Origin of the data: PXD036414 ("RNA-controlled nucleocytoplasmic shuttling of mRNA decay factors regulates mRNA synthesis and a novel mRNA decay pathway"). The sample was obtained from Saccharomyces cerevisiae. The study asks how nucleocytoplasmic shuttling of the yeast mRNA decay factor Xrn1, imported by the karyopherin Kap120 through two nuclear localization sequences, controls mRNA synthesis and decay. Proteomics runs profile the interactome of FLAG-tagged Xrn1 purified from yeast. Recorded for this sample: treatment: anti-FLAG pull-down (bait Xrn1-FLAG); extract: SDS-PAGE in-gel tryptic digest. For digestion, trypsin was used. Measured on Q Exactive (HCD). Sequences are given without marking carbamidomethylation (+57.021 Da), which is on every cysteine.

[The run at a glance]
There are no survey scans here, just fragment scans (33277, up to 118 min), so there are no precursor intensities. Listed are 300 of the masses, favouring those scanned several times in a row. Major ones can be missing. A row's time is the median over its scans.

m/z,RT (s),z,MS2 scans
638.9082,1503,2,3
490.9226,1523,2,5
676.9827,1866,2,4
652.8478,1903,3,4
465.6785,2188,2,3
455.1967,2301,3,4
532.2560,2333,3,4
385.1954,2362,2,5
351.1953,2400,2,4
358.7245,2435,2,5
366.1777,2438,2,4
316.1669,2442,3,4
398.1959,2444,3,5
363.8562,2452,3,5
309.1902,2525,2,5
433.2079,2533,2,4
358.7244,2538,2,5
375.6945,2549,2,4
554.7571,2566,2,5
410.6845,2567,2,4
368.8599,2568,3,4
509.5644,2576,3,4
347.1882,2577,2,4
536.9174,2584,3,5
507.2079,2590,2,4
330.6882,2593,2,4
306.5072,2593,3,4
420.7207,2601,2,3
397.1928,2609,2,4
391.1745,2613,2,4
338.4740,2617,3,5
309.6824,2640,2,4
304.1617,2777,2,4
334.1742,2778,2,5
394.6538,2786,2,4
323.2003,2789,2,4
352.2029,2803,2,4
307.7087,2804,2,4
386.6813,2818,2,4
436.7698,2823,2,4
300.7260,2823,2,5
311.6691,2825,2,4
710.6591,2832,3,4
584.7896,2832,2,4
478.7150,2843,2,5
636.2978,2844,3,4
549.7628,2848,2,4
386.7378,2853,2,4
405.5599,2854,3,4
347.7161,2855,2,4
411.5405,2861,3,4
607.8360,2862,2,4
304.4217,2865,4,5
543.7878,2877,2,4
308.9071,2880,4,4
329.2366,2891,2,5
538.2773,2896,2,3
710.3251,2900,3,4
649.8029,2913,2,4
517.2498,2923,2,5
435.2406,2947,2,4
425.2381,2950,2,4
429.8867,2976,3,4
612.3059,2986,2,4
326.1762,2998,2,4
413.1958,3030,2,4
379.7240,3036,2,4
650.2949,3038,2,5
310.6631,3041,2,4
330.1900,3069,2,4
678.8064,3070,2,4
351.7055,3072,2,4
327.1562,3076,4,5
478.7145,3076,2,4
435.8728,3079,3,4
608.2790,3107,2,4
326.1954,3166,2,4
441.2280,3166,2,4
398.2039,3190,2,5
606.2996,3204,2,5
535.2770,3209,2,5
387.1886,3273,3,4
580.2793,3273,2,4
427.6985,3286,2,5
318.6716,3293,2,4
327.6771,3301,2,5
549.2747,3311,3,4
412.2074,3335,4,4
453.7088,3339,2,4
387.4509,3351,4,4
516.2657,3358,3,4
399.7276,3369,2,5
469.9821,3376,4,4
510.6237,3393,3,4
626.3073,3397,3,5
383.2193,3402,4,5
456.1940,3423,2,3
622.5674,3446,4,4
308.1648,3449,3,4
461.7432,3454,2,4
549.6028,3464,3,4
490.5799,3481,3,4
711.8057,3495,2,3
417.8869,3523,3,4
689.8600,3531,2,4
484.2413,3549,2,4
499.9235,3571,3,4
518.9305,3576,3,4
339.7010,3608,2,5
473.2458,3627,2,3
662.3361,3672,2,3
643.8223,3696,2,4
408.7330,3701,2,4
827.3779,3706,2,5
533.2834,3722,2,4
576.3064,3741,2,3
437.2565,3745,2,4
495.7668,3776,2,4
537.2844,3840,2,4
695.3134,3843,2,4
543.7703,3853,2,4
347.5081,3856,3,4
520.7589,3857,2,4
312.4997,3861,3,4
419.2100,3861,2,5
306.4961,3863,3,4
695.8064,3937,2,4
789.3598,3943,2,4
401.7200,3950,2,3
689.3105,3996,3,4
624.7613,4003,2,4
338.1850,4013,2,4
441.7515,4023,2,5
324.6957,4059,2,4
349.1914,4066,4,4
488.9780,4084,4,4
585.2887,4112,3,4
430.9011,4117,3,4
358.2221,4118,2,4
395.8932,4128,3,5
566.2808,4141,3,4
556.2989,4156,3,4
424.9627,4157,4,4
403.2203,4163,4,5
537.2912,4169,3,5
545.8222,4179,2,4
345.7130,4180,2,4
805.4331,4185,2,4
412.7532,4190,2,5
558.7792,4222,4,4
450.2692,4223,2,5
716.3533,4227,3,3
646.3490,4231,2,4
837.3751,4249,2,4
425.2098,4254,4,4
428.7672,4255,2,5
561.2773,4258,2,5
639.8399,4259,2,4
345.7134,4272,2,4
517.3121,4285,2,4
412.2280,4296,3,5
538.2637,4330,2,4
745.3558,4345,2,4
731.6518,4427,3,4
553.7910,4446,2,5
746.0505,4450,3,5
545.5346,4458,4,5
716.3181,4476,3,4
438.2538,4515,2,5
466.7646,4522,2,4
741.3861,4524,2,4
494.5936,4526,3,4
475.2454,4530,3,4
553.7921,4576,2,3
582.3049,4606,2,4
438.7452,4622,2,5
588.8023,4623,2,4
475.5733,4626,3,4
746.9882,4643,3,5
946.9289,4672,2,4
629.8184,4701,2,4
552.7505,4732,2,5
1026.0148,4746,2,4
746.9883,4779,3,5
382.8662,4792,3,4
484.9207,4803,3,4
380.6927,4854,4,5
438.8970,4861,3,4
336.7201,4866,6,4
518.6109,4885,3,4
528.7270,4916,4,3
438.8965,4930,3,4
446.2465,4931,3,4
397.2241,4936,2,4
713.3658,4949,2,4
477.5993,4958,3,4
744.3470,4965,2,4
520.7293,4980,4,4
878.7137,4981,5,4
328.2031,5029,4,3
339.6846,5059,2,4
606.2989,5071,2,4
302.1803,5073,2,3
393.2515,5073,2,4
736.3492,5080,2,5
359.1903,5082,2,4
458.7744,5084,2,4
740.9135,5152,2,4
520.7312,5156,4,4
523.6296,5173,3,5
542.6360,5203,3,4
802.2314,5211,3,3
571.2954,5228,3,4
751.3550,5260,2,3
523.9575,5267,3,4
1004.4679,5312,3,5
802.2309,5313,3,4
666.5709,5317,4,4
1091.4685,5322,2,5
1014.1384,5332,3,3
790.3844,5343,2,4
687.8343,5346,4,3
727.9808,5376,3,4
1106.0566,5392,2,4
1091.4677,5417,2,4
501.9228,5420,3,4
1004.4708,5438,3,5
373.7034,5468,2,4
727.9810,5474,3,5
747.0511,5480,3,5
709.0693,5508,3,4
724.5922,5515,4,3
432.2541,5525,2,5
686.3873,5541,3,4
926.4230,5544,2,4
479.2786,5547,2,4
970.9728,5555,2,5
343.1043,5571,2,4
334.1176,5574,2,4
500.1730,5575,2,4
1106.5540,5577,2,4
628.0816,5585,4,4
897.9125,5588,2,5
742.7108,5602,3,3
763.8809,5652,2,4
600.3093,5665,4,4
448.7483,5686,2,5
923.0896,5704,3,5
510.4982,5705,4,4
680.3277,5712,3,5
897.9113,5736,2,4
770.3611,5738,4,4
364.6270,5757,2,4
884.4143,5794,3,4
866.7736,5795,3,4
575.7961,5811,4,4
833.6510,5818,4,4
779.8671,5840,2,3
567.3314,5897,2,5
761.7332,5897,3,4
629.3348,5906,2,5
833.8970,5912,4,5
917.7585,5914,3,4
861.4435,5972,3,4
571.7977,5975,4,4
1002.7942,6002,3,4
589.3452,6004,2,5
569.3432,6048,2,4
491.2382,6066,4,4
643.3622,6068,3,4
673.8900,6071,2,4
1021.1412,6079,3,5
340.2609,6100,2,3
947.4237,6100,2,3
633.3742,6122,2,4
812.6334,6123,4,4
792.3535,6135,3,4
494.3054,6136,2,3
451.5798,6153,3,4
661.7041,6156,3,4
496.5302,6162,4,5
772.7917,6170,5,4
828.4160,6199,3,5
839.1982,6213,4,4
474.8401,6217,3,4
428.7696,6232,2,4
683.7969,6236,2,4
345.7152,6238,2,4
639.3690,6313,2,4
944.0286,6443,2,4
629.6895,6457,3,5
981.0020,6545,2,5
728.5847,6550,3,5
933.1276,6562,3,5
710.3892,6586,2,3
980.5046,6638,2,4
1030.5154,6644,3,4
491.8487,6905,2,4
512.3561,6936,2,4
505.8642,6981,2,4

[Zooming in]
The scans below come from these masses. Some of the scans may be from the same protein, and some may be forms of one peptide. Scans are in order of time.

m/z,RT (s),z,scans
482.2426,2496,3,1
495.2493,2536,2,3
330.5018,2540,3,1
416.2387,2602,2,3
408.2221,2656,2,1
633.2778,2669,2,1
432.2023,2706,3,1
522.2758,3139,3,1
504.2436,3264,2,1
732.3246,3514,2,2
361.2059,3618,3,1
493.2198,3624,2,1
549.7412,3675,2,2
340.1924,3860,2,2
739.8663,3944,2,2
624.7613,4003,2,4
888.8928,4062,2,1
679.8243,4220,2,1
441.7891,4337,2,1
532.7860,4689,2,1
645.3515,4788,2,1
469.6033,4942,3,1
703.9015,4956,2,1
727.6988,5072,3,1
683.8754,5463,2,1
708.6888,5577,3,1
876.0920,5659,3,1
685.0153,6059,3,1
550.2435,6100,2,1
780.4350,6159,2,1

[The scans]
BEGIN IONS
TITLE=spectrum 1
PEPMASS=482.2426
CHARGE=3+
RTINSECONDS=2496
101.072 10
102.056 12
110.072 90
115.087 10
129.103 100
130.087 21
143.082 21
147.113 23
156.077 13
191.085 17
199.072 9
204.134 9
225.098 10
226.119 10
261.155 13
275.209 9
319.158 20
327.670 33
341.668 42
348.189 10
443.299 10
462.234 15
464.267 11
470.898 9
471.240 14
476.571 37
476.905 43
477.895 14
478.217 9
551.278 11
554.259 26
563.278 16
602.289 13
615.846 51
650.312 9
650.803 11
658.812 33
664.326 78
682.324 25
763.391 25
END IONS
Ions assigned: 147.113: y1 | 204.134: y2 | 261.155: y3 | 348.189: y4 | 462.234: y5 | 563.278: y6 | 664.326: y7 | 763.391: y8 | 551.278: y11²⁺ | 658.812: y13²⁺ | 682.324: b6 | 341.668: b6²⁺ | 129.103: y1-H2O | 130.087: y1-NH3 | 650.312: y13-NH3²⁺ | 226.119: b2-NH3 | 476.571: prec-NH3³⁺ | 225.098: SH internal | 110.072: imm. H | 476.905: prec-NH3³⁺ 13C
First choice: KNTNSHVTTNSGGK (firm)
Protein: Putative ATP-dependent RNA helicase ECM32 (ECM32, P32644)

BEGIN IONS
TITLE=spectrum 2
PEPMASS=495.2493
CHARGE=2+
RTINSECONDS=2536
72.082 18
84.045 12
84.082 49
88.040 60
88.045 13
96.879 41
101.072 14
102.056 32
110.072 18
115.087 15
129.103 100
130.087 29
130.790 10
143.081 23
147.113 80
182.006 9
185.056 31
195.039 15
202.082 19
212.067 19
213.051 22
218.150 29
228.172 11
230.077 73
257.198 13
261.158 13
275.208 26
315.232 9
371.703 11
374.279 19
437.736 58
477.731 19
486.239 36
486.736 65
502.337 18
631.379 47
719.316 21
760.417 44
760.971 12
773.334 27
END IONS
Ions assigned: 147.113: y1 | 275.208: y2 | 374.279: y3 | 502.337: y4 | 631.379: y5 | 760.417: y6 | 437.736: y7²⁺ | 230.077: b2 | 129.103: y1-H2O | 130.087: y1-NH3 | 257.198: y2-H2O | 371.703: y6-H2O²⁺ | 212.067: b2-H2O | 213.051: b2-NH3 | 88.040: a1 | 202.082: a2 | 486.239: prec-H2O²⁺ | 486.736: prec-NH3²⁺ | 228.172: VK internal | 72.082: imm. V | 84.045: imm. E-H2O | 84.082: imm. K-NH3 | 101.072: imm. Q | 102.056: imm. E
First choice: DNEEQVKK (firm)
Protein: Nucleolar protein 13 (NOP13, P53883)

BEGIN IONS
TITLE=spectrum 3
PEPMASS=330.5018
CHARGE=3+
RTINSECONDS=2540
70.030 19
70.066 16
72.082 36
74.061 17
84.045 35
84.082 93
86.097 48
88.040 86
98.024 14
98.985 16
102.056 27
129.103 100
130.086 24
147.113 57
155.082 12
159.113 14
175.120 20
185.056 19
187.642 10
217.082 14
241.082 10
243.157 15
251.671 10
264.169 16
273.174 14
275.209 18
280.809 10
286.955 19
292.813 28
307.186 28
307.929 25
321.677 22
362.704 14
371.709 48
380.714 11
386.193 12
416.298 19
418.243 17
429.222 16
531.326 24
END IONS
Ions assigned: 147.113: y1 | 74.061: y1²⁺ | 275.209: y2 | 187.642: y3²⁺ | 251.671: y4²⁺ | 380.714: y6²⁺ | 129.103: y1-H2O | 130.086: y1-NH3 | 243.157: y4-NH3²⁺ | 307.186: y5-H2O²⁺ | 371.709: y6-H2O²⁺ | 429.222: y7-NH3²⁺ | 88.040: a1 | 72.082: imm. V | 84.045: imm. E-H2O | 84.082: imm. K-NH3 | 102.056: imm. E
First choice: DNEEQVKK (firm)
Protein: Nucleolar protein 13 (NOP13, P53883)

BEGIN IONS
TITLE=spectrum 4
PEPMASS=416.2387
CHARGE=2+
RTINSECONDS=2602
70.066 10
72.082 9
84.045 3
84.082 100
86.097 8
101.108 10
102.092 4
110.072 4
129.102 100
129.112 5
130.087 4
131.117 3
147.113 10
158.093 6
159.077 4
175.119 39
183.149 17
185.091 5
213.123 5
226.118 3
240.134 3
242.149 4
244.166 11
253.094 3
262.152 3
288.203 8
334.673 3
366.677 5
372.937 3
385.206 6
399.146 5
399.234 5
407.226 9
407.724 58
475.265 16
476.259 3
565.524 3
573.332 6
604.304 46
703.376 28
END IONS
Ions assigned: 175.119: y1 | 262.152: y2 | 475.265: y4 | 604.304: y5 | 703.376: y6 | 158.093: y1-NH3 | 101.108: a1 | 407.724: prec-NH3²⁺ | 72.082: imm. V | 84.045: imm. E-H2O | 84.082: imm. K-NH3
First choice: KVENVSR (firm)
Protein: Nucleolar protein 13 (NOP13, P53883)

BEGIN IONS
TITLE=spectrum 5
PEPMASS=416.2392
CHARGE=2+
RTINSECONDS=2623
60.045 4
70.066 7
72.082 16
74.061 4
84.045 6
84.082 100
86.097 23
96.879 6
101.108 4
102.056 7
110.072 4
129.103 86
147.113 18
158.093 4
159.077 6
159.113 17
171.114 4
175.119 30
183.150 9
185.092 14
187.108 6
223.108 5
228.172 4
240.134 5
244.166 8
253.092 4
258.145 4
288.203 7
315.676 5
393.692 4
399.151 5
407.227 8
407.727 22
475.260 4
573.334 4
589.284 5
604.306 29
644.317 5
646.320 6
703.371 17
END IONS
Same precursor as scan 4 and at about the same time. Recurring here: scan 4's y1, y4, y5 and y6.
Ions assigned: 175.119: y1 | 475.260: y4 | 604.306: y5 | 703.371: y6 | 228.172: b2 | 158.093: y1-NH3 | 101.108: a1 | 407.227: prec-H2O²⁺ | 407.727: prec-NH3²⁺ | 60.045: imm. S | 72.082: imm. V | 84.045: imm. E-H2O | 84.082: imm. K-NH3 | 102.056: imm. E
First choice: KVENVSR (good)
Protein: Nucleolar protein 13 (NOP13, P53883)

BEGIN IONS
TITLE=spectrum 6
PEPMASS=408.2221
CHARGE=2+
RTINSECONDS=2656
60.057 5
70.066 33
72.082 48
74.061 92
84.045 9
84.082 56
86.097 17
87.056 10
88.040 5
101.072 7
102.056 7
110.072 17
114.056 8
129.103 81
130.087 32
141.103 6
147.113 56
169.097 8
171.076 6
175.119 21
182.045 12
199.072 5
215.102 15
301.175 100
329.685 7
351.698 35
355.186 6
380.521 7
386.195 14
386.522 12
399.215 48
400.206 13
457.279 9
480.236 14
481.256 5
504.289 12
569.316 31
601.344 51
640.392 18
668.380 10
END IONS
Ions assigned: 175.119: y1 | 504.289: y4 | 601.344: y5 | 301.175: y5²⁺ | 351.698: y6²⁺ | 114.056: b1 | 215.102: b2 | 399.215: prec-H2O²⁺ | 70.066: imm. P | 74.061: imm. T | 84.082: imm. K-NH3 | 87.056: imm. N
First choice: [+42.0106]-ATPSNKR (good)
Protein: ATP-dependent RNA helicase HAS1 (HAS1, Q03532)

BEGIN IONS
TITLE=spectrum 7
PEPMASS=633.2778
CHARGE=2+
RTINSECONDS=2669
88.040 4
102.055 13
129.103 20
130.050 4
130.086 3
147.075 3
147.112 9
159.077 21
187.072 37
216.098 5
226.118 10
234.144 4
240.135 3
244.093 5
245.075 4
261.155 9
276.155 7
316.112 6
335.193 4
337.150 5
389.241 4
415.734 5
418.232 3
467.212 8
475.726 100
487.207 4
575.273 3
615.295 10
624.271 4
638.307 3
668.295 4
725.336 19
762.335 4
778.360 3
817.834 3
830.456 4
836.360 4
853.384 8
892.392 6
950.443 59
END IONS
Ions assigned: 147.112: y1 | 234.144: y2 | 335.193: y3 | 638.307: y6 | 725.336: y7 | 853.384: y8 | 950.443: y9 | 475.726: y9²⁺ | 187.072: b2 | 316.112: b3 | 129.103: y1-H2O | 130.086: y1-NH3 | 418.232: y4-H2O | 836.360: y8-NH3 | 467.212: y9-NH3²⁺ | 88.040: a1 | 159.077: a2 | 624.271: prec-H2O²⁺ | 216.098: QS internal | 226.118: PQ internal | 102.055: imm. E
First choice: DAEPQSDSTTSK (firm)
Protein: Heat shock protein STI1 (STI1, P15705)

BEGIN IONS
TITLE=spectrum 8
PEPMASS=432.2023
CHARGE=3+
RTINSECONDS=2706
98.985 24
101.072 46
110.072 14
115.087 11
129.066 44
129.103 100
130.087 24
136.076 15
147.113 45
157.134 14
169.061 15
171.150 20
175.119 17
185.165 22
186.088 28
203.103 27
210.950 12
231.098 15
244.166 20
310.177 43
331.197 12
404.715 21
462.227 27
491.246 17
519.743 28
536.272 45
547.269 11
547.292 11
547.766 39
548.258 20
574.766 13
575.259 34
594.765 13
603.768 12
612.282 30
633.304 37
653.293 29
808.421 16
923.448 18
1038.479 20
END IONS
Ions assigned: 147.113: y1 | 310.177: y2 | 536.272: y4 | 808.421: y7 | 404.715: y7²⁺ | 923.448: y8 | 462.227: y8²⁺ | 1038.479: y9 | 519.743: y9²⁺ | 612.282: y11²⁺ | 129.066: b2 | 129.103: y1-H2O | 130.087: y1-NH3 | 574.766: y10-H2O²⁺ | 575.259: y10-NH3²⁺ | 603.768: y11-NH3²⁺ | 101.072: a2 | 186.088: GQ internal | 136.076: imm. Y
First choice: AGQDN[+0.9840]GSKPEYK (firm)
Protein: Nucleolar protein 13 (NOP13, P53883)

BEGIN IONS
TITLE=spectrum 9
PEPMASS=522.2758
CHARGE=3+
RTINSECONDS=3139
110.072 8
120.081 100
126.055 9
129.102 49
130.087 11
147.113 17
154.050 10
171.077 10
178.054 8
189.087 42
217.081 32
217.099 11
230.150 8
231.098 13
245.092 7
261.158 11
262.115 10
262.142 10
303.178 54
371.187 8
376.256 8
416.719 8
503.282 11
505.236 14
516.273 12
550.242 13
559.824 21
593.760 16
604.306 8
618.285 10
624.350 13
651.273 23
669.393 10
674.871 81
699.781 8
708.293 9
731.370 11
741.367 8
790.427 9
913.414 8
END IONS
Ions assigned: 147.113: y1 | 376.256: y3 | 790.427: y7 | 503.282: y9²⁺ | 559.824: y10²⁺ | 624.350: y11²⁺ | 674.871: y12²⁺ | 217.081: b2 | 129.102: y1-H2O | 130.087: y1-NH3 | 189.087: a2 | 516.273: prec-H2O³⁺
First choice: SETELSKEDAVTKK (firm)
Protein: Nucleolar protein 13 (NOP13, P53883)

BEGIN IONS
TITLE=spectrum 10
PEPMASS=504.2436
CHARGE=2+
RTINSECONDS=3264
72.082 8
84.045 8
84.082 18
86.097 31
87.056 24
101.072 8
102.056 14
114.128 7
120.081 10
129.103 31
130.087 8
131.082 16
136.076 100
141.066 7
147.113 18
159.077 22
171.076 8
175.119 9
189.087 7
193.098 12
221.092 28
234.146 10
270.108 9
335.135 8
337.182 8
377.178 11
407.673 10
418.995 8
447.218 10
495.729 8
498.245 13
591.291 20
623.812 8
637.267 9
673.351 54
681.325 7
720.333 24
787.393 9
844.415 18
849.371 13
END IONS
Ions assigned: 147.113: y1 | 673.351: y6 | 337.182: y6²⁺ | 787.393: y7 | 844.415: y8 | 221.092: b2 | 335.135: b3 | 129.103: y1-H2O | 130.087: y1-NH3 | 193.098: a2 | 495.729: prec-NH3²⁺ | 84.082: imm. K-NH3 | 86.097: imm. L/I | 87.056: imm. N | 136.076: imm. Y
First choice: YGNPNDSIK (firm)
Protein: Pre-mRNA-processing factor 39 (PRP39, P39682)

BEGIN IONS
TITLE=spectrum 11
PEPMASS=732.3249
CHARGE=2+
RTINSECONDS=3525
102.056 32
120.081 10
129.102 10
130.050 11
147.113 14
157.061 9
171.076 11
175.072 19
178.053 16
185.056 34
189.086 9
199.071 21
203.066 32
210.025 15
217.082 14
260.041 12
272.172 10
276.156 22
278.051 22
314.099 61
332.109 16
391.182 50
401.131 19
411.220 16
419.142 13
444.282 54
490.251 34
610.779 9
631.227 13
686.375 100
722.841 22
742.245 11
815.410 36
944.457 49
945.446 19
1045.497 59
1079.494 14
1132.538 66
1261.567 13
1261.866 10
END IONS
Ions assigned: 147.113: y1 | 276.156: y2 | 391.182: y3 | 490.251: y4 | 686.375: y6 | 815.410: y7 | 944.457: y8 | 1045.497: y9 | 1132.538: y10 | 1261.567: y11 | 203.066: b2 | 332.109: b3 | 419.142: b4 | 129.102: y1-H2O | 185.056: b2-H2O | 314.099: b3-H2O | 401.131: b4-H2O | 631.227: b6-H2O | 175.072: a2 | 171.076: ST-H2O internal | 189.086: ST internal | 199.071: SE-H2O internal | 217.082: SE internal | 102.056: imm. E
First choice: DSESTEEPVVDEK (firm)
Protein: ATP-dependent RNA helicase HAS1 (HAS1, Q03532)

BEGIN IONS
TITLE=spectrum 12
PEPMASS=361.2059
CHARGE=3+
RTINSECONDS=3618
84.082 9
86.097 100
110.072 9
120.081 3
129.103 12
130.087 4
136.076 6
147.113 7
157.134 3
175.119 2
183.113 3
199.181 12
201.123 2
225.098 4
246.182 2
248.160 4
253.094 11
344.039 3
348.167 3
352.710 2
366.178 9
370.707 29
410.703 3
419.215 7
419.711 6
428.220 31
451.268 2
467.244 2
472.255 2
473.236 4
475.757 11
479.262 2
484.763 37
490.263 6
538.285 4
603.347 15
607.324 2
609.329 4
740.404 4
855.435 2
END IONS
Ions assigned: 147.113: y1 | 248.160: y2 | 490.263: y4 | 603.347: y5 | 740.404: y6 | 370.707: y6²⁺ | 855.435: y7 | 428.220: y7²⁺ | 484.763: y8²⁺ | 479.262: b4 | 129.103: y1-H2O | 130.087: y1-NH3 | 472.255: y4-H2O | 473.236: y4-NH3 | 419.215: y7-H2O²⁺ | 419.711: y7-NH3²⁺ | 475.757: y8-H2O²⁺ | 199.181: a2 | 451.268: a4 | 225.098: DH-CO internal | 253.094: DH internal | 366.178: LDH internal | 84.082: imm. K-NH3 | 86.097: imm. L/I | 110.072: imm. H
First choice: LLDHLQNTK (firm)
Protein: ATP-dependent RNA helicase HAS1 (HAS1, Q03532)

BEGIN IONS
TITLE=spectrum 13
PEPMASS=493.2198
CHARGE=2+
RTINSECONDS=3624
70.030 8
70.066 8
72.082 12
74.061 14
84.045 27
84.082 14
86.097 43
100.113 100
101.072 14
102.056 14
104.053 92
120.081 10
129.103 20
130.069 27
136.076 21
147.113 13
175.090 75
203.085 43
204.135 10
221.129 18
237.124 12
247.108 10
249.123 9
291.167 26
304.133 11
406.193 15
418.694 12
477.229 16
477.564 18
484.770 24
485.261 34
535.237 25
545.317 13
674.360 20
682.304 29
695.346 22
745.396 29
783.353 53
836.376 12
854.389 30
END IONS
Ions assigned: 147.113: y1 | 204.135: y2 | 291.167: y3 | 406.193: y4 | 535.237: y5 | 682.304: y6 | 783.353: y7 | 854.389: y8 | 203.085: b2 | 304.133: b3 | 129.103: y1-H2O | 836.376: y8-H2O | 418.694: y8-H2O²⁺ | 175.090: a2 | 221.129: TF-CO internal | 249.123: TF internal | 74.061: imm. T | 84.045: imm. E-H2O | 84.082: imm. K-NH3 | 102.056: imm. E | 104.053: imm. M | 120.081: imm. F
First choice: MATFEDSGK (firm)
Protein: Nucleolar protein 13 (NOP13, P53883)

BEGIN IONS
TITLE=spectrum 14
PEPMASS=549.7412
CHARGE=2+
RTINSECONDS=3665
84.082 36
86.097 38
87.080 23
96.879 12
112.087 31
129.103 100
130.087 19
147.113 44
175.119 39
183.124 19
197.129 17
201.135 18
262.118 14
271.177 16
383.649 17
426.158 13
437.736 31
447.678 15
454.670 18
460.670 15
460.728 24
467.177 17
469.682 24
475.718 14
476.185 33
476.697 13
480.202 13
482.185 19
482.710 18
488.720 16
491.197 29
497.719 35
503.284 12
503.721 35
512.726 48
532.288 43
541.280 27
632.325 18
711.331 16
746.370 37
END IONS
Ions assigned: none made
First choice: no confident match

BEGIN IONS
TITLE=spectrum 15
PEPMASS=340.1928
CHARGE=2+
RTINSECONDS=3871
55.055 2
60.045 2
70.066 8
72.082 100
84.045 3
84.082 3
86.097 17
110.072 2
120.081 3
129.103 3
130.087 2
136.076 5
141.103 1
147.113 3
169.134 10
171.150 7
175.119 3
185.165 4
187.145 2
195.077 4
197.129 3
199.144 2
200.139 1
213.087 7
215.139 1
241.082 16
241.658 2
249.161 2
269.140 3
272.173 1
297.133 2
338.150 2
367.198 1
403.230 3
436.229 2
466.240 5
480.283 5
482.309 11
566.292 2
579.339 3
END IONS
Ions assigned: 147.113: y1 | 403.230: y5 | 566.292: y6 | 129.103: y1-H2O | 130.087: y1-NH3 | 200.139: y2-H2O | 249.161: a2 | 84.082: imm. K-NH3 | 86.097: imm. L/I | 136.076: imm. Y
First choice: IYGAGAK (good)
Protein: DNA polymerase gamma (MIP1, P15801)

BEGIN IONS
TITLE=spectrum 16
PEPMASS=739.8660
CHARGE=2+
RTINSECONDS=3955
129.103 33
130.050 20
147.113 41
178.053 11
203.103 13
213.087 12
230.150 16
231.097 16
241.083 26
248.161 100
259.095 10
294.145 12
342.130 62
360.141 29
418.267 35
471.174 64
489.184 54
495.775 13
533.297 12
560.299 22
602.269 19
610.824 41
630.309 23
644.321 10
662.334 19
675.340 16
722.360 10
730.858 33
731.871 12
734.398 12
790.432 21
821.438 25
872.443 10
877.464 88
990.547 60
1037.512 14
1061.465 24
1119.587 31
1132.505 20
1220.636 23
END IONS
Ions assigned: 147.113: y1 | 248.161: y2 | 418.267: y4 | 533.297: y5 | 662.334: y6 | 790.432: y7 | 877.464: y8 | 990.547: y9 | 495.775: y9²⁺ | 1119.587: y10 | 560.299: y10²⁺ | 1220.636: y11 | 610.824: y11²⁺ | 675.340: y12²⁺ | 130.050: b1 | 259.095: b2 | 360.141: b3 | 489.184: b4 | 602.269: b5 | 1061.465: b9 | 1132.505: b10 | 129.103: y1-H2O | 230.150: y2-H2O | 644.321: y6-H2O | 241.083: b2-H2O | 342.130: b3-H2O | 471.174: b4-H2O | 231.097: a2 | 730.858: prec-H2O²⁺
First choice: [+42.0106]-SETELSKEDAVTK (firm)
Protein: Nucleolar protein 13 (NOP13, P53883)

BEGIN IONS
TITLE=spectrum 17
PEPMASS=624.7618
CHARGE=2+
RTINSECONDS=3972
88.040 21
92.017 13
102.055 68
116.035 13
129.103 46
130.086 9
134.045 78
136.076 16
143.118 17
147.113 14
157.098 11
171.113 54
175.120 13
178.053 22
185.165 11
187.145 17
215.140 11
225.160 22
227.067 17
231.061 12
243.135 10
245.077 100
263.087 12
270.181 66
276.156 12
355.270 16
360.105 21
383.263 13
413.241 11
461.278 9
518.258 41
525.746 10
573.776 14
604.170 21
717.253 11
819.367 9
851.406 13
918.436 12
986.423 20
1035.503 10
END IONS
Ions assigned: none made
First choice: no confident match

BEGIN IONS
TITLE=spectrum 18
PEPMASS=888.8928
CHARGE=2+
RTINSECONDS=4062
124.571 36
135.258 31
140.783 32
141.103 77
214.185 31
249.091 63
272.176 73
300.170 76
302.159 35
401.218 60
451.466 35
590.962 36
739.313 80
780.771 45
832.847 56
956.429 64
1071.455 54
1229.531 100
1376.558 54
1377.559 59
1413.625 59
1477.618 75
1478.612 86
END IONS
Ions assigned: 956.429: y8 | 1071.455: y9 | 1229.531: y11 | 1376.558: y12 | 1477.618: y13 | 739.313: y13²⁺ | 300.170: b2 | 401.218: b3 | 272.176: a2 | 249.091: TM[+15.9949] internal | 1377.559: y12 13C | 1478.612: y13 13C
First choice: IWTM[+15.9949]GTDSSTEQNYK (good)
Protein: U3 small nucleolar RNA-associated protein 4 (UTP4, Q06679)

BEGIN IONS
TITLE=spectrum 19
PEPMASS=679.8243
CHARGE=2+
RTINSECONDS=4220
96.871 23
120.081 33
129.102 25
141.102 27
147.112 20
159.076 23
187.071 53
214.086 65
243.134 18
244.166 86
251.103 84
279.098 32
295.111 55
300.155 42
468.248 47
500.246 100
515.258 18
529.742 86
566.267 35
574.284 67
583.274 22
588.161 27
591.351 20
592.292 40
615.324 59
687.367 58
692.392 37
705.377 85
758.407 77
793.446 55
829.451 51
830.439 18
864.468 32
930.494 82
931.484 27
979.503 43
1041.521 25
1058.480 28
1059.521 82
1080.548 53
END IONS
Ions assigned: 591.351: y5 | 692.392: y6 | 793.446: y7 | 864.468: y8 | 979.503: y9 | 1080.548: y10 | 279.098: b2 | 251.103: a2
First choice: DYTDATTTLTTR (firm)
Protein: DNA replication licensing factor MCM3 (MCM3, P24279)
Probably co-isolated: DAIETAAISQDPK, 2+, precursor 679.84. Ions: 147.112: y1 | 187.071: b2 | 244.166: y2 | 300.155: b3 | 574.284: y5 | 687.367: y6 | 758.407: y7 | 930.494: y9

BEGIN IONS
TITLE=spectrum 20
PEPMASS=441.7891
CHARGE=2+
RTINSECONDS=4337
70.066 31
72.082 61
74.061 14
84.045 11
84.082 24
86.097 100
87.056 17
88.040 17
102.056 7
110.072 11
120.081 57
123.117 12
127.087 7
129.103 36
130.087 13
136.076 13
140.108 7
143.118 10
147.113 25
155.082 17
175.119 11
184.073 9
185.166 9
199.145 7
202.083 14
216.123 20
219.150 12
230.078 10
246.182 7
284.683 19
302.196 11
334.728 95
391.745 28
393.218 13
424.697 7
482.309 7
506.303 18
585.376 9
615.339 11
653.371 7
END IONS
Ions assigned: none made
First choice: none found

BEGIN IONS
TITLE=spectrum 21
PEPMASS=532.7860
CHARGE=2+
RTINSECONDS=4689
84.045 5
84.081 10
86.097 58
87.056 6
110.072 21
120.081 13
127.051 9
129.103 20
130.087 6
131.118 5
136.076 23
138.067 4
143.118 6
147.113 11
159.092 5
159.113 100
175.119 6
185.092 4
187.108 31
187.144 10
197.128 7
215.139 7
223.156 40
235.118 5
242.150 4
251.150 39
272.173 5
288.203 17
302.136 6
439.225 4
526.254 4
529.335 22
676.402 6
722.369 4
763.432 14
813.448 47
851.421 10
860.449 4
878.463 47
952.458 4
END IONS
Ions assigned: 147.113: y1 | 529.335: y5 | 676.402: y6 | 763.432: y7 | 878.463: y8 | 187.108: b2 | 302.136: b3 | 129.103: y1-H2O | 130.087: y1-NH3 | 860.449: y8-H2O | 159.113: a2 | 187.144: TL-CO internal | 197.128: TL-H2O internal | 215.139: TL internal | 84.081: imm. K-NH3 | 86.097: imm. L/I | 120.081: imm. F
First choice: SVDSFPATLK (firm)
Protein: a variant or close relative of Protein SST2 (SST2, P11972)

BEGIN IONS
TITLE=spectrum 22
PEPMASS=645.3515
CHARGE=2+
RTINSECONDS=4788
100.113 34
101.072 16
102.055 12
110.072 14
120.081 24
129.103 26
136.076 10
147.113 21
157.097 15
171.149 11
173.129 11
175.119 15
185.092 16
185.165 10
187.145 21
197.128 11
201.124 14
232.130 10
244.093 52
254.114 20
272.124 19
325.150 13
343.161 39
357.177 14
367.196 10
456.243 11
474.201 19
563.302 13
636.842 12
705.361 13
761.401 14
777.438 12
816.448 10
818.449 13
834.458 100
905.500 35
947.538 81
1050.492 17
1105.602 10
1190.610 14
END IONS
Ions assigned: 147.113: y1 | 818.449: y8 | 905.500: y9 | 1105.602: y11 | 185.092: b2 | 272.124: b3 | 129.103: y1-H2O | 201.124: y2-NH3 | 254.114: b3-H2O | 367.196: b4-H2O | 157.097: a2 | 636.842: prec-NH3²⁺ | 102.055: imm. E
First choice: SPSISLSSEALAK (good)
Protein: Glycerophosphocholine phosphodiesterase GDE1 (GDE1, Q02979)

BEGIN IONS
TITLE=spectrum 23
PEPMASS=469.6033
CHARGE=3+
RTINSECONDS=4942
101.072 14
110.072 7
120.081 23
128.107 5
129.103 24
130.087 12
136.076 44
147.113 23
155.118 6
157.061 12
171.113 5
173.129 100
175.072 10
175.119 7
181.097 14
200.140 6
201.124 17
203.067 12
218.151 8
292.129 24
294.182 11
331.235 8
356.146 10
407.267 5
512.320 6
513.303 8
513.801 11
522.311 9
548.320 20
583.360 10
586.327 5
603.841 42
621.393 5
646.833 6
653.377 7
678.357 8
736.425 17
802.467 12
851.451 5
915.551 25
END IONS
Ions assigned: 147.113: y1 | 218.151: y2 | 331.235: y3 | 802.467: y7 | 915.551: y8 | 522.311: y9²⁺ | 603.841: y10²⁺ | 653.377: y11²⁺ | 201.124: b2 | 129.103: y1-H2O | 130.087: y1-NH3 | 200.140: y2-H2O | 513.303: y9-H2O²⁺ | 513.801: y9-NH3²⁺ | 586.327: b10-H2O²⁺ | 173.129: a2 | 292.129: YQ internal | 101.072: imm. Q | 136.076: imm. Y
First choice: TVYQIDKLDLAK (firm)
Protein: ATP-dependent RNA helicase HAS1 (HAS1, Q03532)

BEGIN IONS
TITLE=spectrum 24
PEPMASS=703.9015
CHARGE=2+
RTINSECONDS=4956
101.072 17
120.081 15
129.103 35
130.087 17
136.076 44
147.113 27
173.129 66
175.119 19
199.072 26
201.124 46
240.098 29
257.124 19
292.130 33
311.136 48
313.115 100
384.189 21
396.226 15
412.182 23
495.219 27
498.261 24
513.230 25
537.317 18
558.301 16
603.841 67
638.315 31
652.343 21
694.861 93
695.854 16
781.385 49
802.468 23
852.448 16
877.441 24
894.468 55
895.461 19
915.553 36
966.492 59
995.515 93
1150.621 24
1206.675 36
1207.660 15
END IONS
Same neutral mass as scan 23, in a different charge state and at about the same time. The peaks in common include scan 23's b2, y1, y7, y8 and y10²⁺.
Ions assigned: 147.113: y1 | 802.468: y7 | 915.553: y8 | 1206.675: y10 | 603.841: y10²⁺ | 201.124: b2 | 129.103: y1-H2O | 130.087: y1-NH3 | 173.129: a2 | 101.072: imm. Q | 136.076: imm. Y
First choice: TVYQIDKLDLAK (good)
Protein: ATP-dependent RNA helicase HAS1 (HAS1, Q03532)

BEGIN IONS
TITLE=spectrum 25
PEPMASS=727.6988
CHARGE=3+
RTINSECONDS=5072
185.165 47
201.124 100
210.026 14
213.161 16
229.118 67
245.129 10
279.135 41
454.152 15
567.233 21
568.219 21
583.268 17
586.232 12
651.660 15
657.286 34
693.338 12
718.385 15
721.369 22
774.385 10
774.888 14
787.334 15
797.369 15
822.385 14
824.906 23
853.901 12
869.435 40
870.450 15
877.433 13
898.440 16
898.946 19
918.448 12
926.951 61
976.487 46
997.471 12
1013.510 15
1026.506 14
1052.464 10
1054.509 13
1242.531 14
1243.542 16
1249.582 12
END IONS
Ions assigned: 1013.510: y8 | 774.385: y12²⁺ | 824.906: y13²⁺ | 898.440: y14²⁺ | 926.951: y15²⁺ | 976.487: y16²⁺ | 229.118: b2 | 201.124: a2 | 185.165: IV-CO internal | 213.161: IV internal | 774.888: y12²⁺ 13C | 898.946: y14²⁺ 13C
First choice: DIVGFTYENKHECVEIVK as its M+1 isotope (good)
Protein: Putative ATP-dependent RNA helicase ECM32 (ECM32, P32644)

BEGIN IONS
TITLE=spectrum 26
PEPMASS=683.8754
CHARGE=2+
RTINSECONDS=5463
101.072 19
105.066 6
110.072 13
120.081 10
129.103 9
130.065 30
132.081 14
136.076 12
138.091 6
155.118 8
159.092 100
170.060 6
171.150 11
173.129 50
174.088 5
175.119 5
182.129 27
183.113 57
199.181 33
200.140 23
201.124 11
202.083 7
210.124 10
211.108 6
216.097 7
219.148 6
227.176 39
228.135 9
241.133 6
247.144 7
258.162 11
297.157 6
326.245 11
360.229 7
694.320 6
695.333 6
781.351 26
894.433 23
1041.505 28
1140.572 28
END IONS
Ions assigned: 694.320: y6 | 781.351: y7 | 894.433: y8 | 1041.505: y9 | 1140.572: y10 | 227.176: b2 | 326.245: b3 | 129.103: y1-H2O | 199.181: a2 | 360.229: IVF internal | 120.081: imm. F
First choice: IIVFLSSCNSVK (good)
Protein: ATP-dependent RNA helicase HAS1 (HAS1, Q03532)

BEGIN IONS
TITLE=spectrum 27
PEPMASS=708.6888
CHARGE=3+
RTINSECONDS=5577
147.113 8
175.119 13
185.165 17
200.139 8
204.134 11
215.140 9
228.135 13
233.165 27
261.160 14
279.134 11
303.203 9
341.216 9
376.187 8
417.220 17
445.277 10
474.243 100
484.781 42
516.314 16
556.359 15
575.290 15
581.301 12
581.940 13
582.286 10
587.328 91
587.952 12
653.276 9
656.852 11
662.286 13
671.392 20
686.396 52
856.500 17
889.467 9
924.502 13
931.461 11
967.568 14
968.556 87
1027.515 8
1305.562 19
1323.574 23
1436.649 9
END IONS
Ions assigned: 175.119: y1 | 417.220: y4 | 474.243: y5 | 587.328: y6 | 686.396: y7 | 856.500: y9 | 1323.574: b11 | 662.286: b11²⁺ | 1436.649: b12 | 931.461: y17-H2O²⁺ | 1305.562: b11-H2O | 653.276: b11-H2O²⁺ | 215.140: a2 | 228.135: IGG internal
First choice: ELM[+15.9949]EFHSQTFGIVIGGANR as its M+2 isotope (good)
Protein: ATP-dependent RNA helicase HAS1 (HAS1, Q03532)

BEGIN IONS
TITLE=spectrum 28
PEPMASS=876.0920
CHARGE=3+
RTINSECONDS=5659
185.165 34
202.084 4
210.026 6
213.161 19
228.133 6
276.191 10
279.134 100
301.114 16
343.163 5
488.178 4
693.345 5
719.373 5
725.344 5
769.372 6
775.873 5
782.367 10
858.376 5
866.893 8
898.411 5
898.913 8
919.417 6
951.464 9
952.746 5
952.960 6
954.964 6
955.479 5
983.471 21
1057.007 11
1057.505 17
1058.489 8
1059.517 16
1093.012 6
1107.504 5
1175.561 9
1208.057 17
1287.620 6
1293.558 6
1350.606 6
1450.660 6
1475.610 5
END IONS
Ions assigned: none made
First choice: no peptide assigned

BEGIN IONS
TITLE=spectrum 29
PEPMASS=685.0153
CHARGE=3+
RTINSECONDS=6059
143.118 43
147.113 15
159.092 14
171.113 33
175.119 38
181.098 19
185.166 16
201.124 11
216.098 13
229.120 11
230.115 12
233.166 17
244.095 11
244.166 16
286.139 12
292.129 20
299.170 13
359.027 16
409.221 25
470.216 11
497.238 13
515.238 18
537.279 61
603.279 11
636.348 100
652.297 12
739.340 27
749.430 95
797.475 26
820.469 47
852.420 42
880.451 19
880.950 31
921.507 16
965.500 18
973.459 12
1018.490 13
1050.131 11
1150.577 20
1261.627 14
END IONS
Ions assigned: 175.119: y1 | 409.221: y3 | 537.279: y4 | 636.348: y5 | 749.430: y6 | 820.469: y7 | 921.507: y8 | 1150.577: y10 | 171.113: b2 | 286.139: b3 | 1018.490: b9 | 1261.627: y11-NH3 | 497.238: b5-H2O | 143.118: a2 | 201.124: LD-CO internal | 216.098: NT internal | 229.120: LD internal | 230.115: TQ internal | 244.095: QD internal | 299.170: VQA internal
First choice: GLDTQFLQDNTALVQAYR (firm)
Protein: Pre-mRNA-processing factor 39 (PRP39, P39682)

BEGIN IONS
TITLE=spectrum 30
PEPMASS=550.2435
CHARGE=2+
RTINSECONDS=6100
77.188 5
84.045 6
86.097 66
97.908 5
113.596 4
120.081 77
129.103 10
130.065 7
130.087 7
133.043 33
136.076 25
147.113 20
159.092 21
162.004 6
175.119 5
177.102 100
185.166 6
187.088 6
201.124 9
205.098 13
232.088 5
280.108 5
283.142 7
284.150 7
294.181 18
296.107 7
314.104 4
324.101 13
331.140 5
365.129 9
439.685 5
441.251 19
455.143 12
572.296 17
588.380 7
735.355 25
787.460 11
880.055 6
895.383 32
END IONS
Ions assigned: 147.113: y1 | 294.181: y2 | 441.251: y3 | 572.296: y4 | 735.355: y5 | 895.383: y6 | 205.098: b2 | 365.129: b3 | 129.103: y1-H2O | 130.087: y1-NH3 | 439.685: y6-NH3²⁺ | 187.088: b2-H2O | 177.102: a2 | 296.107: CY-CO internal | 324.101: CY internal | 455.143: CYM internal | 120.081: imm. F | 133.043: imm. C(cam) | 136.076: imm. Y
First choice: GFCYMFFK (firm)
Protein: Nucleolar protein 13 (NOP13, P53883)

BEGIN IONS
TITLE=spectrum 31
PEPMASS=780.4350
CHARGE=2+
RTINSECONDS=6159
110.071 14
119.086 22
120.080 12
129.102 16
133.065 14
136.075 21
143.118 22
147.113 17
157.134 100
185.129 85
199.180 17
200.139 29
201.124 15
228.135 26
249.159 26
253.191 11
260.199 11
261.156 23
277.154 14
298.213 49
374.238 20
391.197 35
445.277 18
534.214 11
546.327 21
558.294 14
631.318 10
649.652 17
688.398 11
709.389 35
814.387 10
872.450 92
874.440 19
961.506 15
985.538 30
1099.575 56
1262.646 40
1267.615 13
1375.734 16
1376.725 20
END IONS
Ions assigned: 147.113: y1 | 261.156: y2 | 374.238: y3 | 445.277: y4 | 546.327: y5 | 709.389: y6 | 872.450: y7 | 985.538: y8 | 1099.575: y9 | 1262.646: y10 | 1375.734: y11 | 185.129: b2 | 298.213: b3 | 688.398: b6 | 129.102: y1-H2O | 558.294: b5-NH3 | 157.134: a2 | 200.139: NI-CO internal | 228.135: NI internal | 249.159: LY-CO internal | 277.154: LY internal | 391.197: LYN internal | 136.075: imm. Y | 1376.725: y11 13C
First choice: AILYNIYYTALNK (good)
Protein: Eukaryotic translation initiation factor 3 subunit C (NIP1, P32497)

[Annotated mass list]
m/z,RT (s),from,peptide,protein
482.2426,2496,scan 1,KNTNSHVTTNSGGK,ECM32
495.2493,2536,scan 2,DNEEQVKK,NOP13
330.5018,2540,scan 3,DNEEQVKK,NOP13
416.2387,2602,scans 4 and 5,KVENVSR,NOP13
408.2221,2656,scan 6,[+42.0106]-ATPSNKR,HAS1
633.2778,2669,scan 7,DAEPQSDSTTSK,STI1
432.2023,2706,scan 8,AGQDN[+0.9840]GSKPEYK,NOP13
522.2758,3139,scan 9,SETELSKEDAVTKK,NOP13
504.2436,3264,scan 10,YGNPNDSIK,PRP39
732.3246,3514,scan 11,DSESTEEPVVDEK,HAS1
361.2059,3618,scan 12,LLDHLQNTK,HAS1
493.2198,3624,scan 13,MATFEDSGK,NOP13
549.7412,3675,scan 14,no label,-
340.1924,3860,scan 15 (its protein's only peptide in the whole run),IYGAGAK,MIP1 (rests on one peptide)
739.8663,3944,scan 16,[+42.0106]-SETELSKEDAVTK,NOP13
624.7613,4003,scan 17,no label,-
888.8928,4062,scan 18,IWTM[+15.9949]GTDSSTEQNYK,UTP4
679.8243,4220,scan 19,DYTDATTTLTTR,MCM3
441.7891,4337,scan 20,no label,-
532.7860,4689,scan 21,SVDSFPATLK,a variant or close relative of SST2
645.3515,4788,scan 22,SPSISLSSEALAK,GDE1
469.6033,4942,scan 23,TVYQIDKLDLAK,HAS1
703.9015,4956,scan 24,TVYQIDKLDLAK,HAS1
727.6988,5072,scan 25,DIVGFTYENKHECVEIVK as its M+1 isotope,ECM32
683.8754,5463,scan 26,IIVFLSSCNSVK,HAS1
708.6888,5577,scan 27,ELM[+15.9949]EFHSQTFGIVIGGANR as its M+2 isotope,HAS1
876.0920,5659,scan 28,no label,-
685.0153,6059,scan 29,GLDTQFLQDNTALVQAYR,PRP39
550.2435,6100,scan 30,GFCYMFFK,NOP13
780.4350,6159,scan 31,AILYNIYYTALNK,NIP1

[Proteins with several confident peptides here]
- Scans 1 and 25: 2 peptides of Putative ATP-dependent RNA helicase ECM32 (ECM32, P32644). These scans cover residues 293-306 and 940-957 of its 1121 residues.
- Scans 2, 3, 4, 5, 8, 9, 13, 16 and 30: 7 peptides of Nucleolar protein 13 (NOP13, P53883). These scans cover residues 2-23, 184-191, 270-278, 326-332 and 349-360 of its 403 residues.
- Scans 6, 11, 12, 23, 24, 26 and 27: 6 peptides of ATP-dependent RNA helicase HAS1 (HAS1, Q03532). These scans cover residues 2-8, 11-23, 136-154, 175-183, 292-303 and 461-472 of its 505 residues.
- Scans 10 and 29: 2 peptides of Pre-mRNA-processing factor 39 (PRP39, P39682). These scans cover residues 21-38 and 62-70 of its 629 residues.